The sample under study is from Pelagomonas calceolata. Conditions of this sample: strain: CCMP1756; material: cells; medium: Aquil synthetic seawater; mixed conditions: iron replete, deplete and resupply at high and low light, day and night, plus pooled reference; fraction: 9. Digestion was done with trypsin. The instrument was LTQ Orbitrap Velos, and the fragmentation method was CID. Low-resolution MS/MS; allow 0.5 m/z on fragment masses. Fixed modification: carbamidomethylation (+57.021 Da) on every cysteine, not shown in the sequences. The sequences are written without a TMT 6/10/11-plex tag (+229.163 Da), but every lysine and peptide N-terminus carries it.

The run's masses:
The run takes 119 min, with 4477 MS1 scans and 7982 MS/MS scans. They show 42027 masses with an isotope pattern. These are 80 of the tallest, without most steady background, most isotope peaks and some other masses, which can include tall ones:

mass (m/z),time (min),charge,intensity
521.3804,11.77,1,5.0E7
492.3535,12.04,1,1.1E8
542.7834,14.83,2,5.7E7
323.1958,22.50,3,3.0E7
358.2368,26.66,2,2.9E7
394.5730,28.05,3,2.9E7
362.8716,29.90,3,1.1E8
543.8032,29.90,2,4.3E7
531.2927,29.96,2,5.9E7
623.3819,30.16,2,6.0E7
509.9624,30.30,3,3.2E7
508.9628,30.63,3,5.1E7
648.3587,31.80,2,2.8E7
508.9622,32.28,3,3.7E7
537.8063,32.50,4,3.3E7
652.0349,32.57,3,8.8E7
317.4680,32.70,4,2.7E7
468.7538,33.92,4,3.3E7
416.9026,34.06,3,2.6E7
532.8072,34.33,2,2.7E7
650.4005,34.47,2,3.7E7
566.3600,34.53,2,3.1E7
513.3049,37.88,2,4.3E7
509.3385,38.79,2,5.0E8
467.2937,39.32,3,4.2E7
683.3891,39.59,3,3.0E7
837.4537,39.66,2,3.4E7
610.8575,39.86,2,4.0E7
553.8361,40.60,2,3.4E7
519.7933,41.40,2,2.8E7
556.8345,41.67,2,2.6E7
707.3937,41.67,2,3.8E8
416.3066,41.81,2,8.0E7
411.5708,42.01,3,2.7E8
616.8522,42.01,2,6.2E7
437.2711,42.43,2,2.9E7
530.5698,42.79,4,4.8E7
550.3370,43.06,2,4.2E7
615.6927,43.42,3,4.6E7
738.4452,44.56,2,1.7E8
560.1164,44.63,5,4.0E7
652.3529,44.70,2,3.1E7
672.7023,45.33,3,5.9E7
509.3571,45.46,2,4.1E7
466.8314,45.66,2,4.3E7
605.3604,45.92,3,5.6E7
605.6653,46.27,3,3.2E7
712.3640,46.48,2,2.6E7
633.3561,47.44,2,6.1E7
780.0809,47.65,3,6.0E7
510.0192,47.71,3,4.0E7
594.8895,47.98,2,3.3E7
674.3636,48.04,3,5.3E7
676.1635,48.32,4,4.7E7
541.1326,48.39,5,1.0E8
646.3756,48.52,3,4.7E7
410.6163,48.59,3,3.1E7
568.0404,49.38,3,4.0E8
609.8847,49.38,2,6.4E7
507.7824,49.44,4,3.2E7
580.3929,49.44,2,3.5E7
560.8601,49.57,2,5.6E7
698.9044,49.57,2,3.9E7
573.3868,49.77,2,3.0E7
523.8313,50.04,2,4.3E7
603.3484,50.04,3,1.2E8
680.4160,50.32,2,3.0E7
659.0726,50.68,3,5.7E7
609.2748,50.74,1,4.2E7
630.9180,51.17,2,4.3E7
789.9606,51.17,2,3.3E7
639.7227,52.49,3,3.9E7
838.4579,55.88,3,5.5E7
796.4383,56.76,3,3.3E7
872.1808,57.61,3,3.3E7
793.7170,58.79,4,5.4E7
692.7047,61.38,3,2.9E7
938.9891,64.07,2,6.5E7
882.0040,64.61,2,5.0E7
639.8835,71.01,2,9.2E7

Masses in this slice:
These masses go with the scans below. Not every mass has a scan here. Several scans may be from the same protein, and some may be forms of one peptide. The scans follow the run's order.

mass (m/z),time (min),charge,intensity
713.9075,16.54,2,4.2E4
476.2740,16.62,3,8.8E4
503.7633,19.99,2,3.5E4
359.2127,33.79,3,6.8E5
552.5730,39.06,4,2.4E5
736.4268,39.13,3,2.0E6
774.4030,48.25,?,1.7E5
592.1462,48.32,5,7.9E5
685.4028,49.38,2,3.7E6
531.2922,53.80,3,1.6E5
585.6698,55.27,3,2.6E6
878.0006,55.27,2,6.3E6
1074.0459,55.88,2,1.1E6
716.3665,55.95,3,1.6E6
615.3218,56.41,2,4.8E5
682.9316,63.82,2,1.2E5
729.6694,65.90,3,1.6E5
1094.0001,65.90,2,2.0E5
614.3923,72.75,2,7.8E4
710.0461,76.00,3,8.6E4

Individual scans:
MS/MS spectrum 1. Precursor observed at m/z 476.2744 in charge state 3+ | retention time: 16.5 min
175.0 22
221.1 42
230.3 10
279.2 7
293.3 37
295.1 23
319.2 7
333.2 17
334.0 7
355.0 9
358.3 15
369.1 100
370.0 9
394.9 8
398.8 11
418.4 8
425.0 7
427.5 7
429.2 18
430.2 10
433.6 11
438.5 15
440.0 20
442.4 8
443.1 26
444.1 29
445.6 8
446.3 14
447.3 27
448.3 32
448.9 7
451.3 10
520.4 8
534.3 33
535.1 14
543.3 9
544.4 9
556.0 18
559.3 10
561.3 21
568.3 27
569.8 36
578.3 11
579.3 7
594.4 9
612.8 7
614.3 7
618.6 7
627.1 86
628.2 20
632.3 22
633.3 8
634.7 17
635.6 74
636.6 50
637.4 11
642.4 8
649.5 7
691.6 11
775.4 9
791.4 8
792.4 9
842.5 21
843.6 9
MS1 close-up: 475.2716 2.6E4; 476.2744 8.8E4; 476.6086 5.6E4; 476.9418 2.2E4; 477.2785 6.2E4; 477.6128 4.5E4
Hits:
#1 GAARPLASNANR, 98%
From: Fibronectin type-III domain-containing protein (PECAL_2P19240, A0A8J2SIY8)
Peaks accounted for:
y1	175.0
y5	561.3
y6	632.3
y8	842.5
b2	358.3
b3	429.2
b4++	293.3
b9++	534.3
b10++	569.8
b11++	627.1
y5-H2O	543.3
y6-H2O	614.3
b4-NH3	568.3
y6 iso1	633.3
y8 iso1	843.6

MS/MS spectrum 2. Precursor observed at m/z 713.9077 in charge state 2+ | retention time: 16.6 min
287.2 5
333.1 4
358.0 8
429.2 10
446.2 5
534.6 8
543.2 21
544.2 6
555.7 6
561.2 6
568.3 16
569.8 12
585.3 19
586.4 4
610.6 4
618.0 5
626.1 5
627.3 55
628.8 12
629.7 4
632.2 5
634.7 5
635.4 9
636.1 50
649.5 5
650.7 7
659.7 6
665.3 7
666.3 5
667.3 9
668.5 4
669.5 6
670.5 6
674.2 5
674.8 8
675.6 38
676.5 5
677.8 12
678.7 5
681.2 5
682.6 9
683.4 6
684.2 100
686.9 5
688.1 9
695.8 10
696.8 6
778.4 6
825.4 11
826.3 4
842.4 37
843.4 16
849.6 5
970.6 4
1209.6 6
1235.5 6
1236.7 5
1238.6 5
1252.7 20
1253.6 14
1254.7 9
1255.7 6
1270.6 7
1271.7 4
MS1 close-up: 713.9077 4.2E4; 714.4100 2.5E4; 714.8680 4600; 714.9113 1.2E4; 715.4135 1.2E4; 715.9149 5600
The same neutral mass as scan 1, in a different charge state and at about the same time. The peaks in common include that scan's b2, b3, b10++, b11++, y5, y6 and y8.
Hits:
#1 GAARPLASNANR, 99%
From: Fibronectin type-III domain-containing protein (PECAL_2P19240, A0A8J2SIY8)
Peaks accounted for:
y5	561.2
y6	632.2
y8	842.4
b1	287.2
b2	358.0
b3	429.2
b4	585.3
b10++	569.8
b11	1252.7
b11++	627.3
y5-H2O	543.2
y8-NH3	825.4
b4-NH3	568.3
b5-NH3	665.3
b6-NH3	778.4
b11-NH3	1235.5
b4 iso1	586.4
y8-NH3 iso1	826.3
y8 iso1	843.4
b11-NH3 iso1	1236.7
b11 iso1	1253.6

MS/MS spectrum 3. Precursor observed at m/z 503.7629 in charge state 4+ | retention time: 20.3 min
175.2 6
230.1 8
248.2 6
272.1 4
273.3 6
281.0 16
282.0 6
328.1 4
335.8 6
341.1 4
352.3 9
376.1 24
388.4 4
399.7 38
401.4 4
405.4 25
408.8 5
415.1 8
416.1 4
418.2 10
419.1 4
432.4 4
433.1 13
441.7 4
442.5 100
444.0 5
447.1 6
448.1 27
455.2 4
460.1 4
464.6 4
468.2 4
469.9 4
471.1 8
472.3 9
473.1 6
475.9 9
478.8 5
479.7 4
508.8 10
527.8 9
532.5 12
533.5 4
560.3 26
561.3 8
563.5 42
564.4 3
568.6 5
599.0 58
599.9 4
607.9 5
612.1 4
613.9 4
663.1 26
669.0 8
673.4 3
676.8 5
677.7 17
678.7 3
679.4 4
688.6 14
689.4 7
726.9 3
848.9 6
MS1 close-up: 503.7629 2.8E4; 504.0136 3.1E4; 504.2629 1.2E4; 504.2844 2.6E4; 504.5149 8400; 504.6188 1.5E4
Hits: no peptide assigned

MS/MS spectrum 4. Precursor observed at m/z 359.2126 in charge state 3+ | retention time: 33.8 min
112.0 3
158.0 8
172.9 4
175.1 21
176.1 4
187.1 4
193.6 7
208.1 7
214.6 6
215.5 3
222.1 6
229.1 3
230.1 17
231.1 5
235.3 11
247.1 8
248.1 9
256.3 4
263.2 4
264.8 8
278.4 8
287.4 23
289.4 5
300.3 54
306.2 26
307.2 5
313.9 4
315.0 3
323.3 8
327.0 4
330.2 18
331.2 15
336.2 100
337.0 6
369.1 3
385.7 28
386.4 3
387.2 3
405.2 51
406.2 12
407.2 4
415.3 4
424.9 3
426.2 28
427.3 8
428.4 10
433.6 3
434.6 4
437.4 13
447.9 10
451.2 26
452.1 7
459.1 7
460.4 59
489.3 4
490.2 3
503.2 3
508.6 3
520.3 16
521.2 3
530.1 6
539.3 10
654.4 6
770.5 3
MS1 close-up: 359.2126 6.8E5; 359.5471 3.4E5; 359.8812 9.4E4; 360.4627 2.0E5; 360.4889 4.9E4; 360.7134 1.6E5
Hits:
#1 RGLDVMR, 99%
From: Coronin (PECAL_1P07210, A0A8J2S457)
Peaks accounted for:
y1	175.1
y2	306.2
y3	405.2
y4	520.3
b4++	336.2
b5	770.5
b5++	385.7
b6++	451.2
b2-NH3	426.2
b3-NH3	539.3
a2	415.3
y3 iso1	406.2
b2-NH3 iso1	427.3
y4 iso1	521.2

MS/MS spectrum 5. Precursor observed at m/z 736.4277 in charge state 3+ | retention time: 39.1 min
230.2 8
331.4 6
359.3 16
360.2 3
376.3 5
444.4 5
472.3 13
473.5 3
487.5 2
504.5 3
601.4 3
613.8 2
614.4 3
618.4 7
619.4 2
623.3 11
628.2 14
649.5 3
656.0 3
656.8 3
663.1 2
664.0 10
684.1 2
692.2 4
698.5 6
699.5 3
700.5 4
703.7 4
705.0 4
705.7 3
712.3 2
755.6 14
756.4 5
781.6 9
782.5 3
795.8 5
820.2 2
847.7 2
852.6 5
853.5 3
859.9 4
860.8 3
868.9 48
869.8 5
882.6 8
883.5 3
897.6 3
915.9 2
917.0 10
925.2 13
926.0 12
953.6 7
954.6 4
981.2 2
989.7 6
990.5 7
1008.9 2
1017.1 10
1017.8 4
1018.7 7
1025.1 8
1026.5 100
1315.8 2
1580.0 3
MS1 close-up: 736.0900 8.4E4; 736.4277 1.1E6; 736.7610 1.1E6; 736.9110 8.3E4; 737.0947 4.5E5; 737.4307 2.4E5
Hits:
#1 ELPEAQKATYNQK, 99%
From: HMG box domain-containing protein (PECAL_4P11600, A0A8J2WYT3)
Peaks accounted for:
y1	376.3
y3	618.4
y4	781.6
y5	882.6
y6	953.6
y7++	656.0
y9++	755.6
y10++	820.2
y11++	868.9
y12++	925.2
b1	359.3
b2	472.3
b4	698.5
b6	897.6
b7++	628.2
b11++	852.6
b12++	917.0
y3-NH3	601.4
b9-H2O++	705.0
a2	444.4
b1 iso1	360.2
b2 iso1	473.5
y3 iso1	619.4
b4 iso1	699.5
y4 iso1	782.5
y5 iso1	883.5
y6 iso1	954.6

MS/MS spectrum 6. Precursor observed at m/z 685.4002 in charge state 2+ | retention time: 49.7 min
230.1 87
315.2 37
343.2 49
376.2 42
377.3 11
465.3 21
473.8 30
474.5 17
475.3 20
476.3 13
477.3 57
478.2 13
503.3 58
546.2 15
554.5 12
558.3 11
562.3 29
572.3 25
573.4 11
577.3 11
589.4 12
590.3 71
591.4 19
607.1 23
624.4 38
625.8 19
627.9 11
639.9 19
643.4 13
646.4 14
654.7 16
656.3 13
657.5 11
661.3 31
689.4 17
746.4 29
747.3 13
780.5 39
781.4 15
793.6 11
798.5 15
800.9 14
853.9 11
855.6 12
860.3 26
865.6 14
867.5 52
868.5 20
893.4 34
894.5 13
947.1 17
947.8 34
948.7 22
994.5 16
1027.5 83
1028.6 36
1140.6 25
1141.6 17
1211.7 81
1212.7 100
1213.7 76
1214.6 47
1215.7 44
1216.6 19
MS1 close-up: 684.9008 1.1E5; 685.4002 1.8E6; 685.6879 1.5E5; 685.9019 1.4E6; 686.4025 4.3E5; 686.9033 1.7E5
Hits:
#1 LCSVGFTK, 99%
From: Coronin (PECAL_1P07210, A0A8J2S457)
Peaks accounted for:
y1	376.2
y2	477.3
y3	624.4
y5	780.5
y6	867.5
y7	1027.5
b1	343.2
b2	503.3
b3	590.3
b4	689.4
b5	746.4
b6	893.4
b7	994.5
b3-H2O	572.3
a1	315.2
a2	475.3
a3	562.3
y1 iso1	377.3
y2 iso1	478.2
b3-H2O iso1	573.4
b3 iso1	591.4
b5 iso1	747.3
y5 iso1	781.4
y6 iso1	868.5
b6 iso1	894.5
y7 iso1	1028.6

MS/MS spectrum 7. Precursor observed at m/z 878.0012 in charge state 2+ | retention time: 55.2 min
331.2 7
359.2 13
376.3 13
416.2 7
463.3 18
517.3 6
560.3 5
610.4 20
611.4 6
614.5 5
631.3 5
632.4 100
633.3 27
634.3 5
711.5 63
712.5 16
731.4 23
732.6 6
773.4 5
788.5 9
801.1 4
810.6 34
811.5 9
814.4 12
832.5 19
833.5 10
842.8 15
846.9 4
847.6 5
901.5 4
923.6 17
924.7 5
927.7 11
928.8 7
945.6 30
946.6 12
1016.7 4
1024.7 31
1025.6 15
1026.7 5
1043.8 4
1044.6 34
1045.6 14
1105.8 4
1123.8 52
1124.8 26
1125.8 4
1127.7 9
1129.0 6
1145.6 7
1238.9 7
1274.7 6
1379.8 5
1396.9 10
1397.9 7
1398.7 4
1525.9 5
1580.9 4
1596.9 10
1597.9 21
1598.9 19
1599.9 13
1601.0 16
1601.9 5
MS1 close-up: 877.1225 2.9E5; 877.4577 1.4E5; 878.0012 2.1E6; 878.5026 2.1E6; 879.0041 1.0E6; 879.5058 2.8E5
Hits:
#1 EGTDVTLVTFSK, 99%
From: Pyruvate dehydrogenase E1 component subunit beta (PCAL00307_LOCUS6309, A0A7S4E516)
Peaks accounted for:
y1	376.3
y2	463.3
y3	610.4
y4	711.5
y5	810.6
y6	923.6
y7	1024.7
y8	1123.8
y9	1238.9
y11	1396.9
b1	359.2
b2	416.2
b3	517.3
b4	632.4
b5	731.4
b6	832.5
b7	945.6
b8	1044.6
b9	1145.6
y8-H2O	1105.8
b4-H2O	614.5
b6-H2O	814.4
b7-H2O	927.7
b9-H2O	1127.7
b10-H2O	1274.7
a1	331.2
a8	1016.7
y3 iso1	611.4
b4 iso1	633.3
y4 iso1	712.5
b5 iso1	732.6
y5 iso1	811.5
b6 iso1	833.5
y6 iso1	924.7
b7-H2O iso1	928.8
b7 iso1	946.6
y7 iso1	1025.6
b8 iso1	1045.6
y8 iso1	1124.8
y11 iso1	1397.9

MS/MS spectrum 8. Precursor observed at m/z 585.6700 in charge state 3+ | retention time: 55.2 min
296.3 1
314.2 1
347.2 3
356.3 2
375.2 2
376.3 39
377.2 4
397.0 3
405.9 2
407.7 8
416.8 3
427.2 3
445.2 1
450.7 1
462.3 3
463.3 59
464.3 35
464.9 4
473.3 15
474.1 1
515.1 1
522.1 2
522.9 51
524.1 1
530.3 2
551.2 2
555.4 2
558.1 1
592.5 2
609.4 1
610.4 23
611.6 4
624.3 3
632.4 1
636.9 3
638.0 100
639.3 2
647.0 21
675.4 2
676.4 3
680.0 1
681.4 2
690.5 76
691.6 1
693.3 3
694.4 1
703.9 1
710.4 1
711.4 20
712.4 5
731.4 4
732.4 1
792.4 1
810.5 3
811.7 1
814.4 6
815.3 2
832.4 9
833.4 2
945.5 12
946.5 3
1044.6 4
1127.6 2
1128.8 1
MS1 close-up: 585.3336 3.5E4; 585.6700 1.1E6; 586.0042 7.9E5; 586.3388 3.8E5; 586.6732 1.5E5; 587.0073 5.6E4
The same neutral mass as scan 7, at another charge and at about the same time. Recurring here: that scan's b6, b7, b8, y1, y2, y3, y4 and y5.
Hits:
#1 EGTDVTLVTFSK, 99%
From: Pyruvate dehydrogenase E1 component subunit beta (PCAL00307_LOCUS6309, A0A7S4E516)
Peaks accounted for:
y1	376.3
y2	463.3
y3	610.4
y4	711.4
y5	810.5
y5++	405.9
y6++	462.3
b5	731.4
b6	832.4
b6++	416.8
b7	945.5
b7++	473.3
b8	1044.6
b8++	522.9
b10++	647.0
b11++	690.5
y4-H2O	693.3
b6-H2O	814.4
b6-H2O++	407.7
b10-H2O++	638.0
y1 iso1	377.2
y3 iso1	611.6
y4-H2O iso1	694.4
y4 iso1	712.4
b5 iso1	732.4
y5 iso1	811.7
b6-H2O iso1	815.3
b6 iso1	833.4
b7 iso1	946.5

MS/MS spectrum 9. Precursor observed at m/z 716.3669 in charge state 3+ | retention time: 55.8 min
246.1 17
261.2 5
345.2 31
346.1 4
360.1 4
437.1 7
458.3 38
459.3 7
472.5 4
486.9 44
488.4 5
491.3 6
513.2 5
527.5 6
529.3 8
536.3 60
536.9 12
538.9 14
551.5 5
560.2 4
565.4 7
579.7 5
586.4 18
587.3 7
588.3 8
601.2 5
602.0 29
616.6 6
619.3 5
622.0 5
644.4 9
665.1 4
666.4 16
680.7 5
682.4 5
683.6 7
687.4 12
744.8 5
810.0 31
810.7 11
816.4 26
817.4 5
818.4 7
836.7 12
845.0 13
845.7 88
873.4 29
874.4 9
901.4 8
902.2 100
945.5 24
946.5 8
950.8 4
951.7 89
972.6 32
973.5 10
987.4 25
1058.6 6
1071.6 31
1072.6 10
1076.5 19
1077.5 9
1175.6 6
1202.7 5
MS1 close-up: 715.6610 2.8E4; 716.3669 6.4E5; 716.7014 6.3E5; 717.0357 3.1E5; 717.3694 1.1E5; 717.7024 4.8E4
Hits:
#1 IDTGAGEVVMEDDGAIVAR, 99%
From: IPT/TIG domain-containing protein (PCAL00307_LOCUS12228, A0A7S3ZX14)
Peaks accounted for:
y2	246.1
y3	345.2
y5	529.3
y6	586.4
y8	816.4
y9	945.5
y10	1076.5
y10++	538.9
y11	1175.6
y11++	588.3
b5	687.4
b7	873.4
b8	972.6
b8++	486.9
b9	1071.6
b9++	536.3
b10	1202.7
b10++	602.0
b11++	666.4
b14++	810.0
b16++	902.2
b17++	951.7
b18++	987.4
y4 or b2	458.3
b15-H2O++ or y17-H2O++	836.7
y17++ or b15++	845.7
y6 iso1	587.3
y8 iso1	817.4
b7 iso1	874.4
y9 iso1	946.5
b8 iso1	973.5
b9 iso1	1072.6
y10 iso1	1077.5

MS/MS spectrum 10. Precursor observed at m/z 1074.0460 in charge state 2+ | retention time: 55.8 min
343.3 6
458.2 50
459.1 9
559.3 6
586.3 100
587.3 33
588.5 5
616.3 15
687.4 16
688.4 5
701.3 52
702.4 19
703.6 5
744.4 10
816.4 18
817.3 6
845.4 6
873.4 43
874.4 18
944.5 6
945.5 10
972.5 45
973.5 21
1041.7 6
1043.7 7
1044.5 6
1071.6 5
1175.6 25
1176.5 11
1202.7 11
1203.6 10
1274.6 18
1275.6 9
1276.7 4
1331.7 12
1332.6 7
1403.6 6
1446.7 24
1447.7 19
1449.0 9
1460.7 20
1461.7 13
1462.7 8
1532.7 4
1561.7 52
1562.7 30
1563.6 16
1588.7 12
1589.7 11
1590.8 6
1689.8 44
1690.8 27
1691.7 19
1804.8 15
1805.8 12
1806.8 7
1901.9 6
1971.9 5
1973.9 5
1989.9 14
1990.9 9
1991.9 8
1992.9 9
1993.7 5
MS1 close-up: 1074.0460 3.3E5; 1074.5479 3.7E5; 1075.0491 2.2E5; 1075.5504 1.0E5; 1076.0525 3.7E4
The same neutral mass as scan 9, in a different charge state and at about the same time. Recurring here: scan 9's b7, b8, b9, b10, y6, y8, y9 and y11.
Hits:
#1 IDTGAGEVVMEDDGAIVAR, 99%
From: IPT/TIG domain-containing protein (PCAL00307_LOCUS12228, A0A7S3ZX14)
Peaks accounted for:
y6	586.3
y7	701.3
y8	816.4
y9	945.5
y11	1175.6
y12	1274.6
y13	1403.6
y14	1460.7
y16	1588.7
y17	1689.8
y18	1804.8
b1	343.3
b3	559.3
b4	616.3
b5	687.4
b6	744.4
b7	873.4
b8	972.5
b9	1071.6
b10	1202.7
b11	1331.7
b12	1446.7
b13	1561.7
b17	1901.9
a8	944.5
a9	1043.7
b2 or y4	458.2
y6 iso1	587.3
b5 iso1	688.4
y8 iso1	817.3
b7 iso1	874.4
b8 iso1	973.5
y11 iso1	1176.5
b10 iso1	1203.6
y12 iso1	1275.6
b11 iso1	1332.6
b12 iso1	1447.7
y14 iso1	1461.7
b13 iso1	1562.7
y16 iso1	1589.7
y17 iso1	1690.8
y18 iso1	1805.8

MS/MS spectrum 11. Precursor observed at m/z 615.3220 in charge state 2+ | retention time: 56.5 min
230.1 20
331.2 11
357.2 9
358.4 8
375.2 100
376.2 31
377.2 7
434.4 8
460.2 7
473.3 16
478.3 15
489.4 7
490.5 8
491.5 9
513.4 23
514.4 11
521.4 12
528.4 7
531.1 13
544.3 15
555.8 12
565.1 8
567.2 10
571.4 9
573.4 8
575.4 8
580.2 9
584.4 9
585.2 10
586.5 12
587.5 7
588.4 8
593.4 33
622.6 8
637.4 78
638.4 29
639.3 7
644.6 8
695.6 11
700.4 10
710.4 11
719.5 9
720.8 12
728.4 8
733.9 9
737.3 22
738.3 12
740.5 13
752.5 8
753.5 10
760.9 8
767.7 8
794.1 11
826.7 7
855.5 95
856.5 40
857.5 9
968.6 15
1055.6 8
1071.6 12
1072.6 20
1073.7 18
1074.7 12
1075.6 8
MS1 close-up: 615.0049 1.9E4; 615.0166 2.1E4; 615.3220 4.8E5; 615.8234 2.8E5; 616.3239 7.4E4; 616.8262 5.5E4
Hits:
#1 TFDFDLSR, 99%
From: BspA family leucine-rich repeat surface protein (PECAL_3P05200, A0A8J2SQ54)
Peaks accounted for:
y3	375.2
y4	490.5
y5	637.4
y6	752.5
b1	331.2
b2	478.3
b3	593.4
b4	740.5
b5	855.5
b6	968.6
b7	1055.6
y4-NH3	473.3
b2-H2O	460.2
b3-H2O	575.4
y3 iso1	376.2
y5 iso1	638.4
b5 iso1	856.5

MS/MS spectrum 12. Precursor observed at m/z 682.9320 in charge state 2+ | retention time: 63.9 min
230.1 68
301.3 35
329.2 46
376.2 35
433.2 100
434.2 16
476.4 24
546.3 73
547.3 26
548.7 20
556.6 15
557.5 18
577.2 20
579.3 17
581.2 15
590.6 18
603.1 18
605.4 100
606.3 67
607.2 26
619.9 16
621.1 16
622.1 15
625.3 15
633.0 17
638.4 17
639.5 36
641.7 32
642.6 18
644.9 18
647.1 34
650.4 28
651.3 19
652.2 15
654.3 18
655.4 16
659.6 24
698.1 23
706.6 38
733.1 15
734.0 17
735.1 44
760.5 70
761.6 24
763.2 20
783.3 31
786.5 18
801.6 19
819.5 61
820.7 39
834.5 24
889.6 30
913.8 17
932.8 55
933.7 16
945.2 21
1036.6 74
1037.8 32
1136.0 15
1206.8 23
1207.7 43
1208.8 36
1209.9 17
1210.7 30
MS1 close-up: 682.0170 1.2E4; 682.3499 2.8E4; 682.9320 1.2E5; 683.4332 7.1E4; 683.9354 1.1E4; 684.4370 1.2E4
Hits:
#1 VFETLIGK, 99%
From: T-complex protein 1 subunit epsilon (PCAL00307_LOCUS11434, A0A7S4E7P5)
Peaks accounted for:
y1	376.2
y2	433.2
y3	546.3
y4	659.6
y5	760.5
y6	889.6
y7	1036.6
b1	329.2
b2	476.4
b3	605.4
b5	819.5
b5-H2O	801.6
a1	301.3
a3	577.2
y2 iso1	434.2
y3 iso1	547.3
y5 iso1	761.6
y7 iso1	1037.8

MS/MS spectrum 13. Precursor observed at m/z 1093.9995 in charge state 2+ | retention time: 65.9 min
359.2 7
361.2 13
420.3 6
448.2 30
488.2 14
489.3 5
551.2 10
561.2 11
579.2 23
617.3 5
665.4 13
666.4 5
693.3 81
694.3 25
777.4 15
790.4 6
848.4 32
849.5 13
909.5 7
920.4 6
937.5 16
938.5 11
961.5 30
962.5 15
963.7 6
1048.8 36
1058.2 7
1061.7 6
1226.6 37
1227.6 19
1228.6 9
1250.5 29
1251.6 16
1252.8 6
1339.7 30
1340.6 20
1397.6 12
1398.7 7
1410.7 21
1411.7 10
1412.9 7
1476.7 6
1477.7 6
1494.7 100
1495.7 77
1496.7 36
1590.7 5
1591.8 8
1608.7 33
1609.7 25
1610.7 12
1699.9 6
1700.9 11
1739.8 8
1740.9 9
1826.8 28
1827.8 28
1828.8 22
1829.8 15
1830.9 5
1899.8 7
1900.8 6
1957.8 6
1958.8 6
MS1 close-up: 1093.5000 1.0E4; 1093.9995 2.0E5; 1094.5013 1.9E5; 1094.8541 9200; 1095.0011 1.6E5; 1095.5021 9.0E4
Hits:
#1 MSMNPFCEIACEEAIR, 99%
From: Electron transfer flavoprotein subunit beta (PECAL_6P07010, A0A8J2SZK6)
Peaks accounted for:
y3	359.2
y4	488.2
y5	617.3
y6	777.4
y7	848.4
y8	961.5
y10	1250.5
y11	1397.6
y12	1494.7
y13	1608.7
y14	1739.8
y15	1826.8
b1	361.2
b2	448.2
b3	579.2
b4	693.3
b5	790.4
b6	937.5
b8	1226.6
b9	1339.7
b10	1410.7
b12	1699.9
b14	1899.8
y12-H2O	1476.7
y13-H2O	1590.7
b3-H2O	561.2
b6-NH3	920.4
a2	420.3
a3	551.2
a4	665.4
a6	909.5
y4 iso1	489.3
b4 iso1	694.3
y7 iso1	849.5
b6 iso1	938.5
y8 iso1	962.5
b8 iso1	1227.6
y10 iso1	1251.6
b9 iso1	1340.6
y11 iso1	1398.7
b10 iso1	1411.7
y12 iso1	1495.7
y13 iso1	1609.7
y14 iso1	1740.9
y15 iso1	1827.8
b14 iso1	1900.8

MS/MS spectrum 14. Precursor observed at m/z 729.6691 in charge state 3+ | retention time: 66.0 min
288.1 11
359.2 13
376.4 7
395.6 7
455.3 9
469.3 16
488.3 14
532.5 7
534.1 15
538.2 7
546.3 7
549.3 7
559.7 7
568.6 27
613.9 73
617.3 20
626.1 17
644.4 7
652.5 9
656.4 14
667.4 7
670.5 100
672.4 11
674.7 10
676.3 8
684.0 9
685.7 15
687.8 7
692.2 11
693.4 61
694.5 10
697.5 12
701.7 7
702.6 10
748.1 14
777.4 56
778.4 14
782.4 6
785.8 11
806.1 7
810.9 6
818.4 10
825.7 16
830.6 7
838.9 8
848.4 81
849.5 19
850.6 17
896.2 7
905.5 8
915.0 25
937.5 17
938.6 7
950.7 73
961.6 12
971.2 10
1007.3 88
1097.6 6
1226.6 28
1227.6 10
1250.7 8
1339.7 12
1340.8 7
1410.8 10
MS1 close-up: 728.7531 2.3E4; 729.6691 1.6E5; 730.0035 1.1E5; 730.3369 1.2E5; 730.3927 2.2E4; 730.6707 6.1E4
The same neutral mass as scan 13, in a different charge state and at about the same time. The peaks in common include scan 13's b10, y3, y4, y5, y6, y7, y8 and y10.
Hits:
#1 MSMNPFCEIACEEAIR, 99%
From: Electron transfer flavoprotein subunit beta (PECAL_6P07010, A0A8J2SZK6)
Peaks accounted for:
y2	288.1
y3	359.2
y4	488.3
y5	617.3
y6	777.4
y7	848.4
y8	961.6
y10	1250.7
y10++	626.1
y12++	748.1
b4	693.4
b6	937.5
b6++	469.3
b7	1097.6
b7++	549.3
b8	1226.6
b8++	613.9
b9	1339.7
b9++	670.5
b10	1410.8
b11++	785.8
b13++	915.0
b14++	950.7
b15++	1007.3
b4-NH3	676.3
b4 iso1	694.5
y6 iso1	778.4
y7 iso1	849.5
b6 iso1	938.6
b8 iso1	1227.6
b9 iso1	1340.8

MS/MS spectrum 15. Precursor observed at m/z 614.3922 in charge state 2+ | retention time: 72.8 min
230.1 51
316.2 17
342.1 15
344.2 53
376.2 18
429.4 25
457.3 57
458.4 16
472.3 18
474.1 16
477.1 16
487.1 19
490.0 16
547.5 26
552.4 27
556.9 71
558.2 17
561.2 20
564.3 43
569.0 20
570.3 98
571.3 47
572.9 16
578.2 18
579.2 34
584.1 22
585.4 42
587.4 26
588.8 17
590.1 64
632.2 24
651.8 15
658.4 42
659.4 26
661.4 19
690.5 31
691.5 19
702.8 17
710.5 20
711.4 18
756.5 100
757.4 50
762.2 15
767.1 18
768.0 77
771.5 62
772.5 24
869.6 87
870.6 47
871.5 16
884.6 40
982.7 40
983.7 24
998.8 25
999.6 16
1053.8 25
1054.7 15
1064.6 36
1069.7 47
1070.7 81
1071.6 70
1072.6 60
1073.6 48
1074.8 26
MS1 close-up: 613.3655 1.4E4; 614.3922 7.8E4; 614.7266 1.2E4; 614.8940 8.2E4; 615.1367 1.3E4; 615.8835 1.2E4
Hits:
#1 NLLWLLAR, 99%
From: Autophagy-related protein 7 (PECAL_3P28440, A0A8J2SKW6)
Peaks accounted for:
y4	472.3
y5	658.4
y6	771.5
y7	884.6
b1	344.2
b2	457.3
b3	570.3
b4	756.5
b5	869.6
b6	982.7
b7	1053.8
b3-H2O	552.4
a1	316.2
a2	429.4
b2 iso1	458.4
b3 iso1	571.3
b4 iso1	757.4
y6 iso1	772.5
b5 iso1	870.6
b6 iso1	983.7
b7 iso1	1054.7

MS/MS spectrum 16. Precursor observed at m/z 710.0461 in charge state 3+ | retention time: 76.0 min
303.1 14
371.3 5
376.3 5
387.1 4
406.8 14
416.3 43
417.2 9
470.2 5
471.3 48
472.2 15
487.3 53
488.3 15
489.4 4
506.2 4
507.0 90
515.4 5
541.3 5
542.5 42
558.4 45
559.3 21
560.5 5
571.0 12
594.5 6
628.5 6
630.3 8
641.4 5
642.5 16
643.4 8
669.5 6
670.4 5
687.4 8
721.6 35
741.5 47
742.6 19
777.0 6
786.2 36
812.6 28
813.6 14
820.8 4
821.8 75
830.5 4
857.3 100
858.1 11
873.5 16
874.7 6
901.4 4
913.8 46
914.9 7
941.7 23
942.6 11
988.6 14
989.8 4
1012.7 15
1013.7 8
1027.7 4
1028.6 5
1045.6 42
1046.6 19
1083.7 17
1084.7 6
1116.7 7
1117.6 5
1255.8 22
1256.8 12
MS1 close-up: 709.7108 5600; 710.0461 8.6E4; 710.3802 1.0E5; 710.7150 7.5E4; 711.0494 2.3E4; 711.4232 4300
Hits:
#1 LEGLVAEAAGDWEAALQR, 99%
From: ER membrane protein complex subunit 2 (PECAL_6P20310, A0A8J2WTM1)
Peaks accounted for:
y2	303.1
y3	416.3
y4	487.3
y5	558.4
y6	687.4
y7	873.5
y8	988.6
y9	1045.6
y10	1116.7
y11++	594.5
b4	642.5
b5	741.5
b6	812.6
b6++	406.8
b7	941.7
b8	1012.7
b8++	507.0
b9	1083.7
b9++	542.5
b10++	571.0
b11	1255.8
b11++	628.5
b12++	721.6
b13++	786.2
b14++	821.8
b15++	857.3
b16++	913.8
y5-NH3	541.3
y6-H2O	669.5
y9-NH3	1028.6
b13-H2O++	777.0
y3 iso1	417.2
y4 iso1	488.3
y5 iso1	559.3
b4 iso1	643.4
b5 iso1	742.6
b6 iso1	813.6
y7 iso1	874.7
b7 iso1	942.6
y8 iso1	989.8
b8 iso1	1013.7
y9 iso1	1046.6
b9 iso1	1084.7
y10 iso1	1117.6
b11 iso1	1256.8

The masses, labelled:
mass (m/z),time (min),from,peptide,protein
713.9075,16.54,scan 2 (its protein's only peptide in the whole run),GAARPLASNANR,Fibronectin type-III domain-containing protein (A0A8J2SIY8) (rests on one peptide)
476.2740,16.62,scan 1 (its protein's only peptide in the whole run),GAARPLASNANR,Fibronectin type-III domain-containing protein (A0A8J2SIY8) (rests on one peptide)
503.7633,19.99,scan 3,unknown,-
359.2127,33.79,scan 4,RGLDVMR,Coronin (A0A8J2S457)
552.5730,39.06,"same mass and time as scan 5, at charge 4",ELPEAQKATYNQK,HMG box domain-containing protein (A0A8J2WYT3)
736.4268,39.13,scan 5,ELPEAQKATYNQK,HMG box domain-containing protein (A0A8J2WYT3)
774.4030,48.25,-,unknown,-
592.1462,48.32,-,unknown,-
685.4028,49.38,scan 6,LCSVGFTK,Coronin (A0A8J2S457)
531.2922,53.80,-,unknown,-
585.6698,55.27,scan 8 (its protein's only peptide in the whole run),EGTDVTLVTFSK,Pyruvate dehydrogenase E1 component subunit beta (A0A7S4E516) (rests on one peptide)
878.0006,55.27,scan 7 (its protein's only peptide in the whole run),EGTDVTLVTFSK,Pyruvate dehydrogenase E1 component subunit beta (A0A7S4E516) (rests on one peptide)
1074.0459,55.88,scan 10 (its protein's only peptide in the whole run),IDTGAGEVVMEDDGAIVAR,IPT/TIG domain-containing protein (A0A7S3ZX14) (rests on one peptide)
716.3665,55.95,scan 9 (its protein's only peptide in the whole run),IDTGAGEVVMEDDGAIVAR,IPT/TIG domain-containing protein (A0A7S3ZX14) (rests on one peptide)
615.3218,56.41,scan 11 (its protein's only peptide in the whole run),TFDFDLSR,BspA family leucine-rich repeat surface protein (A0A8J2SQ54) (rests on one peptide)
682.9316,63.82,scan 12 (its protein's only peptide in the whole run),VFETLIGK,T-complex protein 1 subunit epsilon (A0A7S4E7P5) (rests on one peptide)
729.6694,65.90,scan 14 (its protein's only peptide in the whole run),MSMNPFCEIACEEAIR,Electron transfer flavoprotein subunit beta (A0A8J2SZK6) (rests on one peptide)
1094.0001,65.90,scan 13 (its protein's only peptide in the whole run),MSMNPFCEIACEEAIR,Electron transfer flavoprotein subunit beta (A0A8J2SZK6) (rests on one peptide)
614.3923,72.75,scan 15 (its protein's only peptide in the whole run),NLLWLLAR,Autophagy-related protein 7 (A0A8J2SKW6) (rests on one peptide)
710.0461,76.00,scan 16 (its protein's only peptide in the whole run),LEGLVAEAAGDWEAALQR,ER membrane protein complex subunit 2 (A0A8J2WTM1) (rests on one peptide)

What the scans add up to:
- Scans 4 and 6: 2 peptides of Coronin (PECAL_1P07210, A0A8J2S457). These scans cover residues 231-238 and 323-329 of its 445 residues.